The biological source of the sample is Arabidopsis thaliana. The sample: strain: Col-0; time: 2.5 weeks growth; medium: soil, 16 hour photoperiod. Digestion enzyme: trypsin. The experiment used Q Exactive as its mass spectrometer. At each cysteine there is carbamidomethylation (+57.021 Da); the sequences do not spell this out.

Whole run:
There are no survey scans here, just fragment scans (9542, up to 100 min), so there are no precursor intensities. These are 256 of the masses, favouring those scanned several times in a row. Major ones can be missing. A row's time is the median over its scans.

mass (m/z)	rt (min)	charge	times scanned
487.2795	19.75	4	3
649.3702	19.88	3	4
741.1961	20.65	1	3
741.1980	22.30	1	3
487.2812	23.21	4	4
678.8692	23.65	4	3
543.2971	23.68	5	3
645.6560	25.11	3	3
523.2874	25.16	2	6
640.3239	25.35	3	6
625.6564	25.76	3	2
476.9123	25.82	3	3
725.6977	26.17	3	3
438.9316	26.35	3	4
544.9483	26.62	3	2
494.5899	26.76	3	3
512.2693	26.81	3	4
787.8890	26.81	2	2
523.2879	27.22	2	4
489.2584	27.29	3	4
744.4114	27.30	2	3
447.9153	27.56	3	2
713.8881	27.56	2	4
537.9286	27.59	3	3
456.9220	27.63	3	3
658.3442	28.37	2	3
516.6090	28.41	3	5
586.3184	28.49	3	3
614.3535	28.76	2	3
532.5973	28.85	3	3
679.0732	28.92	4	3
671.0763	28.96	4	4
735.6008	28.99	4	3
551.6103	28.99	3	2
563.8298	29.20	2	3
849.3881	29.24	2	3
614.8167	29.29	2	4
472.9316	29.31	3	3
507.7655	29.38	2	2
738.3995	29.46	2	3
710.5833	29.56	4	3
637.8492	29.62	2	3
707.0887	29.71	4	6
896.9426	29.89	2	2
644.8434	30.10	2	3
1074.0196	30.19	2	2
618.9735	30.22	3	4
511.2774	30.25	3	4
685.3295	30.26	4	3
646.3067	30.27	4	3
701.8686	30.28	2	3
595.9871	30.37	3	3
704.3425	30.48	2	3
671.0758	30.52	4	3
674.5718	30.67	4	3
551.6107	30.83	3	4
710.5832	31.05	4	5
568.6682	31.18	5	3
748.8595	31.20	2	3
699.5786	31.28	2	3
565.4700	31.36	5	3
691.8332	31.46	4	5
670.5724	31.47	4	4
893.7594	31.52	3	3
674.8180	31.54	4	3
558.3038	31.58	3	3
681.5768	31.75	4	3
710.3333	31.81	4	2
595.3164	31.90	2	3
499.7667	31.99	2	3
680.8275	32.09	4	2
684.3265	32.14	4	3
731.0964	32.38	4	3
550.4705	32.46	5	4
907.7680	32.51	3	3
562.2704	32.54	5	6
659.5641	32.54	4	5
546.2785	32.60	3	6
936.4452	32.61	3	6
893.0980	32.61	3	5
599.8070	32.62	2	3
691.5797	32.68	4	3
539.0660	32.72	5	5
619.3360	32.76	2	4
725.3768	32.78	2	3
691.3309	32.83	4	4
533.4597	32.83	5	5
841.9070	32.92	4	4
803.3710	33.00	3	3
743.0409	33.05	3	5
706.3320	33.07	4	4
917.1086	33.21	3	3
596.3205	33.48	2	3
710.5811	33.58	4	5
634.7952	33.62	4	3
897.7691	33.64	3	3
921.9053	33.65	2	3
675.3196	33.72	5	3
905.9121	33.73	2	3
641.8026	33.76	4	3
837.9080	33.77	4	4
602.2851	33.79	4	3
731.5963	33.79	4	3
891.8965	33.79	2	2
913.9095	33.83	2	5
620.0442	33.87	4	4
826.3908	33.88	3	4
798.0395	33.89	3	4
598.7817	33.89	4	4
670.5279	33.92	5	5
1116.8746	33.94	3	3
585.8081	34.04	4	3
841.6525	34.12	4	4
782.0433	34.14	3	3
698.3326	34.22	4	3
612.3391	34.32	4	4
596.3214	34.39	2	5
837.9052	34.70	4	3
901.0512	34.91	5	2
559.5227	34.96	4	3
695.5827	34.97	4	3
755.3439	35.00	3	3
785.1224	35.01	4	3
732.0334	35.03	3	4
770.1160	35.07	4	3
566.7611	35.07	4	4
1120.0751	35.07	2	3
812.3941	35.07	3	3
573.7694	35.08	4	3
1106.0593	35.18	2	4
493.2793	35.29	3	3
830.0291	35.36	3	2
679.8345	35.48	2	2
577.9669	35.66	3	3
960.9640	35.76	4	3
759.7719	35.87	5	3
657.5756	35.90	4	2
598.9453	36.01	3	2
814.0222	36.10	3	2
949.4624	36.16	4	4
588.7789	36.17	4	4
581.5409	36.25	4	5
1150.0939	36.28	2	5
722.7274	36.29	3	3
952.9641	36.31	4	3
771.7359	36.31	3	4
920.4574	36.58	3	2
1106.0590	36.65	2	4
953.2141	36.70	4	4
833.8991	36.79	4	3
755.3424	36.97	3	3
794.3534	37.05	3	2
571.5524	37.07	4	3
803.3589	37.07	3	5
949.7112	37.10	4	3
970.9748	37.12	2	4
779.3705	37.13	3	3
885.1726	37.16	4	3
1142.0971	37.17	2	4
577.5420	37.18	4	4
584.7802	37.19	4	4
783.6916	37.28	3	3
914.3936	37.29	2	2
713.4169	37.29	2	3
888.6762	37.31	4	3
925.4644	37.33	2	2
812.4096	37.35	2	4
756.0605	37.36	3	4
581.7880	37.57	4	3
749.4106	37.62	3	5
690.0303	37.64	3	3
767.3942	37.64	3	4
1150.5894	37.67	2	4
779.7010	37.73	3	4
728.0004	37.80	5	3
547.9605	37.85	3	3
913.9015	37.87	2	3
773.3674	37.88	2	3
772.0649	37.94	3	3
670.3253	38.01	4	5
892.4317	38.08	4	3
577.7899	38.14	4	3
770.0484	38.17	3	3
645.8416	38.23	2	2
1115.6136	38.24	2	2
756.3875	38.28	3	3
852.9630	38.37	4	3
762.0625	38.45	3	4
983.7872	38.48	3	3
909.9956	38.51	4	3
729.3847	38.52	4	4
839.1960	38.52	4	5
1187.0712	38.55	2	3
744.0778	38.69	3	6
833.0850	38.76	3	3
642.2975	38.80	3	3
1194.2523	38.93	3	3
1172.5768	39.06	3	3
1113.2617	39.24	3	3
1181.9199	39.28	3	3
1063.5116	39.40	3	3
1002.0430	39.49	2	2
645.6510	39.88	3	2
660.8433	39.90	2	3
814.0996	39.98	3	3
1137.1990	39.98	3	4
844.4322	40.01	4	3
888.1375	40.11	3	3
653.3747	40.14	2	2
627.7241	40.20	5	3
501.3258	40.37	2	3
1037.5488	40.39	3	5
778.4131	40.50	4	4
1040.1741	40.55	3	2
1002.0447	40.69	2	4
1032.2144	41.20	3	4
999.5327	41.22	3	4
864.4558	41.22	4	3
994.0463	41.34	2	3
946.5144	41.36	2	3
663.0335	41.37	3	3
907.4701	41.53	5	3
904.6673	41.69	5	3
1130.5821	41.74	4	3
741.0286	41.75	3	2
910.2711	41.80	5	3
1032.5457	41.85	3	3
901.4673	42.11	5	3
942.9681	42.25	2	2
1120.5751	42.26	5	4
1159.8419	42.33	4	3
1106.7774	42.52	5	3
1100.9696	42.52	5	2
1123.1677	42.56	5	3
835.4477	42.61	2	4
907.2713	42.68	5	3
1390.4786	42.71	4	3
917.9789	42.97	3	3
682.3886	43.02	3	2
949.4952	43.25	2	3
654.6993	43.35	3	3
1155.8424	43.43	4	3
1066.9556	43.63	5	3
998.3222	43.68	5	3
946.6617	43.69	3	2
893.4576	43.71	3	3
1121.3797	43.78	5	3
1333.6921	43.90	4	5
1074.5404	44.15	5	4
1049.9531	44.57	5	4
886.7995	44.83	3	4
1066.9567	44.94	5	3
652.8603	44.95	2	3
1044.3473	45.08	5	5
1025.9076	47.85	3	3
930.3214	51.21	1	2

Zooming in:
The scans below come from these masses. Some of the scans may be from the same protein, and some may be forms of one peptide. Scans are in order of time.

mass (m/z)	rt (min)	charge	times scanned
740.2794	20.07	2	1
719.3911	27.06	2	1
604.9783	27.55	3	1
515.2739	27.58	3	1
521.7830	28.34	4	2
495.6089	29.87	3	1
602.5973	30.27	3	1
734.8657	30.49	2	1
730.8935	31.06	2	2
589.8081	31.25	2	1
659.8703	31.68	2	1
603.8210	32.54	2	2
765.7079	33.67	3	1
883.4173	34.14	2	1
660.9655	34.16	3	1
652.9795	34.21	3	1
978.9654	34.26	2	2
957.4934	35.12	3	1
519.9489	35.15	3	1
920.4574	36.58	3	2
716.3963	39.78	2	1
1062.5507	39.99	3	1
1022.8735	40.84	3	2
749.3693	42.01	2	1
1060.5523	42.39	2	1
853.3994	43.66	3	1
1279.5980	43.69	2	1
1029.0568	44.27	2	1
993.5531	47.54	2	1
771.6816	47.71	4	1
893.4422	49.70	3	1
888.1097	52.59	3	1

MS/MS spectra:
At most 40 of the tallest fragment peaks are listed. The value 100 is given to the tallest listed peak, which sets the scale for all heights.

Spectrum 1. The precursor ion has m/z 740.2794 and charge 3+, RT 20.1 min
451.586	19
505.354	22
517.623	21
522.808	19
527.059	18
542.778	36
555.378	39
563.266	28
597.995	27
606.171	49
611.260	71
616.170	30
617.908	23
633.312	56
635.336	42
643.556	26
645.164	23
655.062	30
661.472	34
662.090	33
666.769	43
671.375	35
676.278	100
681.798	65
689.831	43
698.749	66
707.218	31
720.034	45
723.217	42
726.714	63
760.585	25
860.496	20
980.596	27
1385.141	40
Annotated peaks: no assignments
Best candidate: none found

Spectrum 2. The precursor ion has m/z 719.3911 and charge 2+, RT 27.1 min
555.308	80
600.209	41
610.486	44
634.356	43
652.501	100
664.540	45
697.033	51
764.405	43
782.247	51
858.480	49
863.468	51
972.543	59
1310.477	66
Annotated peaks: y10++ 555.308; y9 972.543; b9 863.468; y8 858.480; b8 764.405
Best candidate: AVSAHNALVAEVEK
Estimated confidence: very likely

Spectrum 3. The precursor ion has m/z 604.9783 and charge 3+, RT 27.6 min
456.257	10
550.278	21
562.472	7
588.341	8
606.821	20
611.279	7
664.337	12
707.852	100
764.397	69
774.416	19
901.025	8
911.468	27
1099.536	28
Annotated peaks: y13++ 707.852; y14++ 764.397; y10 1099.536; y8 911.468; y10++ 550.278; y11++ 606.821; y7 774.416; y12++ 664.337; y5 588.341
Best candidate: GDIISDISTHGESTKPR
Estimated confidence: near certain

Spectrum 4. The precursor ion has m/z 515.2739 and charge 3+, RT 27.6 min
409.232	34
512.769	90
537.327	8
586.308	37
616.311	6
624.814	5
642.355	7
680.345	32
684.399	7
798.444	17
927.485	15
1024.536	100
Annotated peaks: y8 1024.536; y8++ 512.769; y9++ 586.308; y3 409.232; y11++ 680.345; y6 798.444; y7 927.485; y4 537.327; y5 684.399; internal-PENFK 616.311
Best candidate: AISTFPENFKPHR
Estimated confidence: near certain

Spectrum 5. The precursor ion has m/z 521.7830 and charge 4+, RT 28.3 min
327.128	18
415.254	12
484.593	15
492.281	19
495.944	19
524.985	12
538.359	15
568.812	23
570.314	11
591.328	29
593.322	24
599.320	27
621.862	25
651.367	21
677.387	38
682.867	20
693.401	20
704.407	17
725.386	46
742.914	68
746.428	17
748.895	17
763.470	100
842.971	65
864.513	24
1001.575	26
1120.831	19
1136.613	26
Annotated peaks: y6 763.470; y12++ 742.914; y14++ 842.971; y8 1001.575; y10++ 621.862; y7 864.513; y8-H2O++ 492.281
Best candidate: AAEQSLNQLQHTPQHLIR
Estimated confidence: very likely

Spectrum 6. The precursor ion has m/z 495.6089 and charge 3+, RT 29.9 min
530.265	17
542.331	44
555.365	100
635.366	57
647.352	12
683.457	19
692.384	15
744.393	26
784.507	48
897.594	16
Annotated peaks: y5 555.365; y12++ 635.366; y7 784.507; y10++ 542.331; y6 683.457; y8 897.594; y13++ 692.384
Best candidate: TNGEADITKPLLGR
Estimated confidence: near certain

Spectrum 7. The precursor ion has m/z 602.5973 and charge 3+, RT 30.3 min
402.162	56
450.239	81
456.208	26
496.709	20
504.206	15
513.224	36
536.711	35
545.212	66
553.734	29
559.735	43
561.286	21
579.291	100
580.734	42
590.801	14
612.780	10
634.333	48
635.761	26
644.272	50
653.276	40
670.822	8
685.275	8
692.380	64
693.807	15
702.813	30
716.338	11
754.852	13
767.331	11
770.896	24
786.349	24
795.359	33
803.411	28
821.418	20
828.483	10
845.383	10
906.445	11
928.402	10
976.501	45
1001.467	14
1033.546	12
Annotated peaks: y4 579.291; y3 450.239; y8-NH3++ 545.212; y5 692.380; b4 402.162; y10-H2O++ 644.272; y9-NH3++ 580.734; y10++ 653.276; y13++ 795.359; y11++ 702.813; y8++ 553.734; y13-H2O++ 786.349; y4-H2O 561.286; y7++ 496.709; y11-H2O++ 693.807; y6 845.383
Best candidate: SENAVQANM[Oxidation]ELEFQR plus an aluminium ion in place of three protons (+23.958 Da), site not determined
Estimated confidence: very likely

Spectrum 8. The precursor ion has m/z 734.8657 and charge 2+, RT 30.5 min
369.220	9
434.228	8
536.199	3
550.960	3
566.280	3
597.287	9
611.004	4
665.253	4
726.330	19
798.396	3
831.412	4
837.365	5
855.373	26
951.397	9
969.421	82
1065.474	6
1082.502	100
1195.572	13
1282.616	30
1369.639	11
Annotated peaks: y9 1082.502; y8 969.421; y11 1282.616; y7 855.373; y6 726.330; y10 1195.572; y12 1369.639; y8-H2O 951.397; y5 597.287; y4 434.228; y9-NH3 1065.474; y7-H2O 837.365; internal-NEEY 536.199
Best candidate: VSSILNEEYEASK
Estimated confidence: near certain

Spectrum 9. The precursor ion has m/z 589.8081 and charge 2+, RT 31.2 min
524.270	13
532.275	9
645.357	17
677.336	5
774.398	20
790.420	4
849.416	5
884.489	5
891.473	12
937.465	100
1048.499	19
Annotated peaks: y7 937.465; y6 774.398; y8-NH3 1048.499; y5 645.357; y4 532.275
Best candidate: LQYELEVER
Estimated confidence: near certain

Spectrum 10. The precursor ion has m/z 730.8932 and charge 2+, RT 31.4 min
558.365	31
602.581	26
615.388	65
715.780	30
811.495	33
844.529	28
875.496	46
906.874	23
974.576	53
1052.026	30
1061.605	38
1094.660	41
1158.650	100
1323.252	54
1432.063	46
Annotated peaks: y12 1158.650; y7 615.388; y10 974.576; y9 875.496; y12-CH4SO 1094.660; y11 1061.605; y6 558.365
Best candidate: TSNPSVM[Oxidation]LGAGLVAK
Estimated confidence: very likely

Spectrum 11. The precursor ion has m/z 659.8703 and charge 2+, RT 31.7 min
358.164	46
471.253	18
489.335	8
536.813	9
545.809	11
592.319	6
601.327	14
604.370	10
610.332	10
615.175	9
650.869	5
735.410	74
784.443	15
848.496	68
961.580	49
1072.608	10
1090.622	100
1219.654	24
Annotated peaks: y9 1090.622; y6 735.410; y7 848.496; y8 961.580; b3 358.164; y10 1219.654; b4 471.253; y10-H2O++ 601.327; y9++ 545.809; y10++ 610.332; y9-H2O 1072.608; y5 604.370; y9-H2O++ 536.813; y4 489.335; precursor-H2O++ 650.869
Best candidate: VEELIMDTLKK
Estimated confidence: near certain

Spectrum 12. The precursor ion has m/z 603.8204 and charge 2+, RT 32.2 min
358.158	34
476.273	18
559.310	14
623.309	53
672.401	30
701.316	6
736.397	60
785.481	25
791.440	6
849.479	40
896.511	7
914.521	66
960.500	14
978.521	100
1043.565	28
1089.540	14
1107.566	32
Compared with scan 11, this peptide measures about 112.10 Da lighter. Recurring here: that scan's b3. Moved by the same mass: that scan's y6 to 623.309 (y5 here), y7 to 736.397 (y6 here), y8 to 849.479 (y7 here), y9 to 978.521 (y8 here), y10 to 1107.566 (y9 here).
Annotated peaks: y8 978.521; y8-CH4SO 914.521; y6 736.397; y5 623.309; y7 849.479; b3 358.158; y9 1107.566; y9-CH4SO 1043.565; y7-CH4SO 785.481; y4 476.273; y5-CH4SO 559.310
Best candidate: VEELIM[Oxidation]DTLK
Estimated confidence: near certain

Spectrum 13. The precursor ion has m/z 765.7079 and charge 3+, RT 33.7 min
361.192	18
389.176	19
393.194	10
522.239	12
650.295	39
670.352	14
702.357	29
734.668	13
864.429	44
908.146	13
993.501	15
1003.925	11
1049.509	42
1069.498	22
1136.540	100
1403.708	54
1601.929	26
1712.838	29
Annotated peaks: y10 1136.540; y13 1403.708; y7 864.429; y9 1049.509; y5 650.295; y13++ 702.357; b3 361.192; y4 522.239; y3 393.194
Best candidate: NFVGQASTSPGISGQTIQESMR
Estimated confidence: very likely

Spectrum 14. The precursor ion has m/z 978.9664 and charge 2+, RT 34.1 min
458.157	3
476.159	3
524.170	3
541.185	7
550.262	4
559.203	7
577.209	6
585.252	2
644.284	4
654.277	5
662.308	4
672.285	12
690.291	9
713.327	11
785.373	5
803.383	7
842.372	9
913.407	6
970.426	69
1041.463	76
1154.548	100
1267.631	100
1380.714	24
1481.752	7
Annotated peaks: y12 1154.548; y13 1267.631; y11 1041.463; y10 970.426; y14 1380.714; b7-H2O 672.285; y7 713.327; b7 690.291; y8 842.372; b6-H2O 559.203; b8 803.383; y15 1481.752; b6 577.209; y9 913.407; b8-H2O 785.373; y6 550.262; b5 476.159; b5-H2O 458.157
Best candidate: SSGEDTIILAGAEYGSGSSR
Estimated confidence: near certain

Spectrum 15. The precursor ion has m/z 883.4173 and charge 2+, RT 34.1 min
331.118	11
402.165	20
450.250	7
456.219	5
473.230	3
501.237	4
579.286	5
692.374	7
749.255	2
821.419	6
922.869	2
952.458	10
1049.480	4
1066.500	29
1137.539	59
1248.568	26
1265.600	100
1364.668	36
Compared with scan 7, the neutral mass is about 39.95 Da lighter. Recurring here: scan 7's b4, y3, y4 and y5.
Annotated peaks: y10 1265.600; y9 1137.539; y11 1364.668; y8 1066.500; y10-NH3 1248.568; b4 402.165; y7 952.458; y5 692.374; y3 450.250; y6 821.419; y4 579.286; b5 501.237; y8-NH3 1049.480
Best candidate: SENAVQANMELEFQR
Estimated confidence: near certain

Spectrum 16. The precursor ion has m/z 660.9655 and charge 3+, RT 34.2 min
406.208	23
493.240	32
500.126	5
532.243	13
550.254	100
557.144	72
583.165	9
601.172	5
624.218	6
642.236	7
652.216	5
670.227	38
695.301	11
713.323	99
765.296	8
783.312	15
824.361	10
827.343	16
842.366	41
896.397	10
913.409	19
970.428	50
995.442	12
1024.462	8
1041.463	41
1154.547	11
Relative to scan 14, the neutral mass is about 23.96 Da heavier. Shared peaks include that scan's y6, y7, y8, y9, y10, y11 and y12. Moved by the same mass: that scan's b5 to 500.126, b6 to 601.172, b8 to 827.343.
Annotated peaks: y6 550.254; y7 713.323; y10 970.428; y8 842.366; y11 1041.463; y5 493.240; y4 406.208; y9 913.409; b8 827.343; y6-H2O 532.243; y7-H2O 695.301; y12 1154.547; y8-H2O 824.361; y9-NH3 896.397; b6-H2O 583.165; b6 601.172; b5 500.126
Best candidate: SSGEDTIILAGAEYGSGSSR plus an aluminium ion in place of three protons (+23.958 Da), site not determined
Estimated confidence: very likely

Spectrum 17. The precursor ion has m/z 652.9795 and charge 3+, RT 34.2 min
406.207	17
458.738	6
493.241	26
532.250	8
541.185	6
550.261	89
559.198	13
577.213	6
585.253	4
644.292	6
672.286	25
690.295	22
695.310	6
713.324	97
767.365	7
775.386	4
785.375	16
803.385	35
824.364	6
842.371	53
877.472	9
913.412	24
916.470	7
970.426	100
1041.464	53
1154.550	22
The same neutral mass as scan 14, in a different charge state and at about the same time. The peaks in common include scan 14's b8, y6, y7, y8, y9, y10, y11 and y12.
Annotated peaks: y10 970.426; y7 713.324; y6 550.261; y8 842.371; y11 1041.464; b8 803.385; y5 493.241; b7-H2O 672.286; y9 913.412; y12 1154.550; b7 690.295; y4 406.207; b8-H2O 785.375; b6-H2O 559.198; y6-H2O 532.250; b9 916.470; b6 577.213; y8-H2O 824.364; y7-H2O 695.310; a8 775.386
Best candidate: SSGEDTIILAGAEYGSGSSR
Estimated confidence: near certain

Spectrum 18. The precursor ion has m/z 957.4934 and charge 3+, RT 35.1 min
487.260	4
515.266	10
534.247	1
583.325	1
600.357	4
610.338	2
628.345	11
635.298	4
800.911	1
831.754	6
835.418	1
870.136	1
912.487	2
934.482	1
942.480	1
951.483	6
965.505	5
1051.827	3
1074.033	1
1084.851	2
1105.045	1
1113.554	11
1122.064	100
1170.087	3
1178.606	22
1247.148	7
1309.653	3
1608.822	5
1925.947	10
Annotated peaks: y21++ 1122.064; y22++ 1178.606; b5 628.345; y21-NH3++ 1113.554; b4 515.266; y23++ 1247.148; y23+++ 831.754; precursor-H2O+++ 951.483; y18++ 965.505; y6 635.298; y22-NH3++ 1170.087; b5-H2O 610.338; y5 534.247; y15++ 800.911; y8 835.418; y9 934.482
Best candidate: YTIHLPTDISEIRPGQDVTVTTDNGK
Estimated confidence: very likely

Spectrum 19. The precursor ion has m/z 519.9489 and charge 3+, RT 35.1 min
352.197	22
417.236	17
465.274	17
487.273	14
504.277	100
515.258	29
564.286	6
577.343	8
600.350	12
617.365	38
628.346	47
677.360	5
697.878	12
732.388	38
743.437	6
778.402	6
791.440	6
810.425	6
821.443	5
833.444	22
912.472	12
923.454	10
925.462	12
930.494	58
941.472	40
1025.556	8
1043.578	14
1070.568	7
Annotated peaks: y4 504.277; y8 930.494; b5 628.346; b8 941.472; y5 617.365; y6 732.388; b4 515.258; y7 833.444; internal-TIH 352.197; y9 1043.578; a5 600.350; y12++ 697.878; y8-H2O 912.472; b8-H2O 923.454; y9-H2O 1025.556
Best candidate: YTIHLPTDISEIR
Estimated confidence: near certain

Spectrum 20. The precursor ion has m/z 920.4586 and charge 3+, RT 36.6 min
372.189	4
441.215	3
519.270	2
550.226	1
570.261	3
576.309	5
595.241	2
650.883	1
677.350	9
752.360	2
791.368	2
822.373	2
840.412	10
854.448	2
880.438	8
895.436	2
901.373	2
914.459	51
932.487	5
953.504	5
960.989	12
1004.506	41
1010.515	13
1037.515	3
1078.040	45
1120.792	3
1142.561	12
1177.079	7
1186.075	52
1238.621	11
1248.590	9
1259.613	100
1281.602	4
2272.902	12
Annotated peaks: y24++ 1259.613; y23++ 1186.075; precursor-H2O+++ 914.459; y21++ 1078.040; y20++ 1004.506; y10 1010.515; y22++ 1142.561; y19++ 960.989; y12 1238.621; y8 840.412; y7 677.350; b24-H2O++ 1248.590; y23-H2O++ 1177.079; y18++ 932.487; y6 576.309; y9 953.504; b3-NH3 372.189; b6 752.360; y5 519.270; b7-NH3 822.373; b17-NH3++ 895.436
Best candidate: QIFSEFSGGTRPVDEVGLYTGTGDVK
Estimated confidence: near certain

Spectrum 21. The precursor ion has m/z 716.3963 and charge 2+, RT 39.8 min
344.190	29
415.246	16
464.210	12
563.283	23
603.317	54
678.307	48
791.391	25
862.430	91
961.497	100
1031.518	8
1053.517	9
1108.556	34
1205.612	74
Annotated peaks: y9 961.497; y8 862.430; y11 1205.612; y11++ 603.317; y6 678.307; y10 1108.556; y7 791.391; y5 563.283; y4 464.210
Best candidate: LIPFVALDVSSDR
Estimated confidence: near certain

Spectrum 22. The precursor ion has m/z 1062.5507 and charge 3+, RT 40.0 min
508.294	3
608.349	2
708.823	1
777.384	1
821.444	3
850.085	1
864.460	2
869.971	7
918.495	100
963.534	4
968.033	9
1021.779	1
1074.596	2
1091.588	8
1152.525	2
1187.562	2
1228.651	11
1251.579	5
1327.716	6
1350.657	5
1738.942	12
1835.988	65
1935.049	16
Annotated peaks: y17++ 918.495; y17 1835.988; y18 1935.049; y16 1738.942; y10 1228.651; y18++ 968.033; y9 1091.588; y16++ 869.971; y11 1327.716; b12 1350.657; b11 1251.579; y8 963.534; y15++ 821.444; y4 508.294; y7 864.460; b10 1152.525
Best candidate: WGSTAFQNM[Oxidation]LVVPPGSGIVHQVNLEYLGR
Estimated confidence: very likely

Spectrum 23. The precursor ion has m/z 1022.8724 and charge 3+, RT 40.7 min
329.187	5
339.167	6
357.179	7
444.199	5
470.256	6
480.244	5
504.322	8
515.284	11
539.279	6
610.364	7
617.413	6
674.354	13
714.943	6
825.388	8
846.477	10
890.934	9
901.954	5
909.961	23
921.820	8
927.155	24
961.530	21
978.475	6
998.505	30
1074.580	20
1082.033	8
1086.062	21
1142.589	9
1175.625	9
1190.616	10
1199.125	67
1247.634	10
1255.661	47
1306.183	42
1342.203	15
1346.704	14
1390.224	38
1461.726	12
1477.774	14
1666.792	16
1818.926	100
Annotated peaks: no assignments
Best candidate: unidentified

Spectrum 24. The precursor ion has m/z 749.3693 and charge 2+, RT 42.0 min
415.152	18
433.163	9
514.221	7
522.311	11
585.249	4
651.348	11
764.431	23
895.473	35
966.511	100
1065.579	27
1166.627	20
Annotated peaks: y8 966.511; y7 895.473; y9 1065.579; y6 764.431; y10 1166.627; b4-H2O 415.152; y5 651.348; b4 433.163; b5-H2O 514.221; b6-H2O 585.249
Best candidate: SDETVAMIEAYLR
Estimated confidence: near certain

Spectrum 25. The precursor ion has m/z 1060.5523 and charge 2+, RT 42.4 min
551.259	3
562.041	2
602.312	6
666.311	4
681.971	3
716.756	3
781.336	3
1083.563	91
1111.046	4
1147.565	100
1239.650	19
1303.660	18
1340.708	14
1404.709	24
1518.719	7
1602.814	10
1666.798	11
Annotated peaks: y10 1147.565; y10-CH4SO 1083.563; y13 1404.709; y12-CH4SO 1239.650; y12 1303.660; y13-CH4SO 1340.708; y15 1666.798; y15-CH4SO 1602.814; y5-CH4SO 602.312; y5 666.311; y6 781.336
Best candidate: VLLQDFTGVPAVVDLACM[Oxidation]R
Estimated confidence: very likely

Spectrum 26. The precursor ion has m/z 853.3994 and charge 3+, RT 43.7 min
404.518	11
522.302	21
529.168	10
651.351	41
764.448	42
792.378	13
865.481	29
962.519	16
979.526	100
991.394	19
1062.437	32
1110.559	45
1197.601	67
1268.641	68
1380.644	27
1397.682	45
Annotated peaks: y8 979.526; y11 1268.641; y10 1197.601; y9 1110.559; y12 1397.682; y5 651.351; b10 1062.437; y7 865.481; y12-NH3 1380.644; y4 522.302; b9 991.394
Best candidate: LAEEGFDNDAVEASMNTIEFSLR
Estimated confidence: very likely

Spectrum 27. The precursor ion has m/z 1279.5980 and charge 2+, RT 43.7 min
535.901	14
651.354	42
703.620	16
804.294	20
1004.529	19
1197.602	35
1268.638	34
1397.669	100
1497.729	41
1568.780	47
The same neutral mass as scan 26, in a different charge state and at about the same time. Recurring here: scan 26's y5, y10, y11 and y12.
Annotated peaks: y12 1397.669; y5 651.354; y10 1197.602; y11 1268.638
Best candidate: LAEEGFDNDAVEASMNTIEFSLR
Estimated confidence: toss-up

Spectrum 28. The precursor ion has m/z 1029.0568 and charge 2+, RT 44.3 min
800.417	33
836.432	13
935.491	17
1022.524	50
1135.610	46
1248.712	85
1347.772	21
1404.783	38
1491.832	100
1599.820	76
Annotated peaks: y14 1491.832; y11 1248.712; y9 1022.524; y10 1135.610; y13 1404.783; y12 1347.772; y8 935.491; y7 836.432
Best candidate: TYTSLSGVLISVENAAYLR
Estimated confidence: very likely

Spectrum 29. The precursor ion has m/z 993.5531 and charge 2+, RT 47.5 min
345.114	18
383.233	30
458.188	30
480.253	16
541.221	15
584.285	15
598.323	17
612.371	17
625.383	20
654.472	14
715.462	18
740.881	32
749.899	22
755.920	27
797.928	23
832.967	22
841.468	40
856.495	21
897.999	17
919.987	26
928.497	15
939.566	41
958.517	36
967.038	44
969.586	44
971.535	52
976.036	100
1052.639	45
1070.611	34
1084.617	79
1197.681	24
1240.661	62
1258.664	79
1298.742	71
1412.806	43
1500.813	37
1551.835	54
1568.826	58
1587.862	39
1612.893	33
Annotated peaks: y10 1084.617; b12 1258.664; b12-H2O 1240.661; y9 969.586; y11 1197.681; y8 856.495
Best candidate: VNVLEYAIDIAGSLE[Methyl]PIR
Estimated confidence: long shot
Runners-up: VNVLEYAIDIAGSLEPIR[Methyl] (long shot)
The peaks do not settle the modification site.

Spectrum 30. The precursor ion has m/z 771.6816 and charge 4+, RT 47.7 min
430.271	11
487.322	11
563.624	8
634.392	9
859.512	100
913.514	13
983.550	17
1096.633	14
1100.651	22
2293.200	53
Annotated peaks: y8 859.512; y10 1100.651; b10 983.550; b11 1096.633; y5 487.322; y6 634.392
Best candidate: ILLESGLGEALVSSGLSDELLQPQFGIGLK
Estimated confidence: toss-up

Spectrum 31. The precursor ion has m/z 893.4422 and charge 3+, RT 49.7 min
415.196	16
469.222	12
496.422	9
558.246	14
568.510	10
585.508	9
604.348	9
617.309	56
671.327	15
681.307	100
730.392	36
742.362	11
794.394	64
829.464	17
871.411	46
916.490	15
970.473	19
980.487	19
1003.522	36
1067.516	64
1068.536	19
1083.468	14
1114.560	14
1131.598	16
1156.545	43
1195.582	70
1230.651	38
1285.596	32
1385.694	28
Annotated peaks: y5 681.307; y10 1195.582; y9 1067.516; y6 794.394; b10 1156.545; y11-CH4SO 1230.651; y6-CH4SO 730.392; y9-CH4SO 1003.522; b11 1285.596; y8 980.487; b3 415.196; internal-PTTEEI 671.327; y8-CH4SO 916.490; y3 469.222
Best candidate: DIWPTTEEIAEVVQSSVLPDM[Oxidation]FR
Estimated confidence: very likely

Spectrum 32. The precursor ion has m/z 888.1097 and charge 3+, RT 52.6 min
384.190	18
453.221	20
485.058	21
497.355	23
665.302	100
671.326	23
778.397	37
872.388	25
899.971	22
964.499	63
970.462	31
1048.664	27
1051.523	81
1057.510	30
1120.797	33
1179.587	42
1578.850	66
Relative to scan 31, the neutral mass is about 16.00 Da lighter. Moved by the same mass: scan 31's y3 to 453.221, y5 to 665.302, y6 to 778.397, y8 to 964.499, y9 to 1051.523.
Annotated peaks: y5 665.302; y9 1051.523; y8 964.499; y10 1179.587; y6 778.397; internal-PTTEEI 671.326; y3 453.221
Best candidate: DIWPTTEEIAEVVQSSVLPDMFR
Estimated confidence: very likely

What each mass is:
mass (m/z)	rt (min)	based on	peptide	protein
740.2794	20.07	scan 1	unlabelled	-
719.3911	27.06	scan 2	AVSAHNALVAEVEK	MRO11.7
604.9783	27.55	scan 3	GDIISDISTHGESTKPR	SPS1
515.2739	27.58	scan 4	AISTFPENFKPHR	2-oxoglutarate dehydrogenase, mitochondrial (A0A7G2FPY4)
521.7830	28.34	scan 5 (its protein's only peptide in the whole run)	AAEQSLNQLQHTPQHLIR	At3g59020 (rests on one peptide)
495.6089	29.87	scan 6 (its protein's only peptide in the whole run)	TNGEADITKPLLGR	ABCC14 (rests on one peptide)
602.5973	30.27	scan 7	SENAVQANM[Oxidation]ELEFQR and an aluminium ion in place of three protons (+23.958 Da), position not fixed by the fragments	ACO3 (or a close relative)
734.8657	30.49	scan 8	VSSILNEEYEASK	2-oxoglutarate dehydrogenase, mitochondrial (A0A7G2FPY4)
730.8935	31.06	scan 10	TSNPSVM[Oxidation]LGAGLVAK	ACO3
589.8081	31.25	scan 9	LQYELEVER	MRO11.7
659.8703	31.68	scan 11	VEELIMDTLKK	PREP1
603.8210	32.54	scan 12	VEELIM[Oxidation]DTLK	PREP1
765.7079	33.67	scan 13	NFVGQASTSPGISGQTIQESMR	2-oxoglutarate dehydrogenase, mitochondrial (A0A7G2FPY4)
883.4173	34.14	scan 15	SENAVQANMELEFQR	ACO3 (or a close relative)
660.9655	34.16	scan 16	SSGEDTIILAGAEYGSGSSR with an aluminium ion in place of three protons (+23.958 Da) (unlocalised)	ACO3
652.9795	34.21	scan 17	SSGEDTIILAGAEYGSGSSR	ACO3
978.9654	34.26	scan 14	SSGEDTIILAGAEYGSGSSR	ACO3
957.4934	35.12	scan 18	YTIHLPTDISEIRPGQDVTVTTDNGK	ACO3
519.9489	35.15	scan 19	YTIHLPTDISEIR	ACO3
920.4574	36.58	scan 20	QIFSEFSGGTRPVDEVGLYTGTGDVK	2-oxoglutarate dehydrogenase, mitochondrial (A0A7G2FPY4)
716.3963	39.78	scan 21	LIPFVALDVSSDR	KEA1 (or a close relative)
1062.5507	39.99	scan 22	WGSTAFQNM[Oxidation]LVVPPGSGIVHQVNLEYLGR	ACO3 (or a close relative)
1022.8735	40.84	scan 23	unlabelled	-
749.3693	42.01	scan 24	SDETVAMIEAYLR	ACO3
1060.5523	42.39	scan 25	VLLQDFTGVPAVVDLACM[Oxidation]R	ACO3 (or a close relative)
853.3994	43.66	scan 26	LAEEGFDNDAVEASMNTIEFSLR	PREP1
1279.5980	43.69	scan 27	LAEEGFDNDAVEASMNTIEFSLR (uncertain)	PREP1, if the peptide is right
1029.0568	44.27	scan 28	TYTSLSGVLISVENAAYLR	GDPDL1
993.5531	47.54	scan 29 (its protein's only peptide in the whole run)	VNVLEYAIDIAGSLE[Methyl]PIR (only a guess)	ABCG10, if the peptide is right (rests on one peptide)
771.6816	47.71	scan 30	ILLESGLGEALVSSGLSDELLQPQFGIGLK (uncertain)	PREP1, if the peptide is right
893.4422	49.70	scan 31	DIWPTTEEIAEVVQSSVLPDM[Oxidation]FR	ACO3
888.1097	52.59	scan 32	DIWPTTEEIAEVVQSSVLPDMFR	ACO3

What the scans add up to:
- Scans 2 and 9: 2 peptides of GPI-anchored adhesin-like protein (MRO11.7, Q9FF91). These scans cover residues 652-665 and 769-777 of its 946 residues.
- Scans 4, 8, 13 and 20: 4 peptides of 2-oxoglutarate dehydrogenase, mitochondrial (AT9943_LOCUS23167, A0A7G2FPY4). These scans cover residues 102-123, 316-341, 554-566 and 608-620 of its 1497 residues.
- Scans 7, 10, 14, 15, 16, 17, 18, 19, 22, 24, 25, 31 and 32: 9 peptides of Aconitate hydratase 3, mitochondrial (ACO3, Q9SIB9). These scans cover residues 179-197, 231-245, 255-283, 422-434, 536-550, 684-706, 858-877 and 932-957 of its 990 residues. 3 of the peptides could also come from a close relative.
- Scans 11, 12 and 26: 3 peptides of Presequence protease 1, chloroplastic/mitochondrial (PREP1, Q9LJL3). These scans cover residues 461-494 of its 1080 residues. Scans 27 and 30 may belong here too.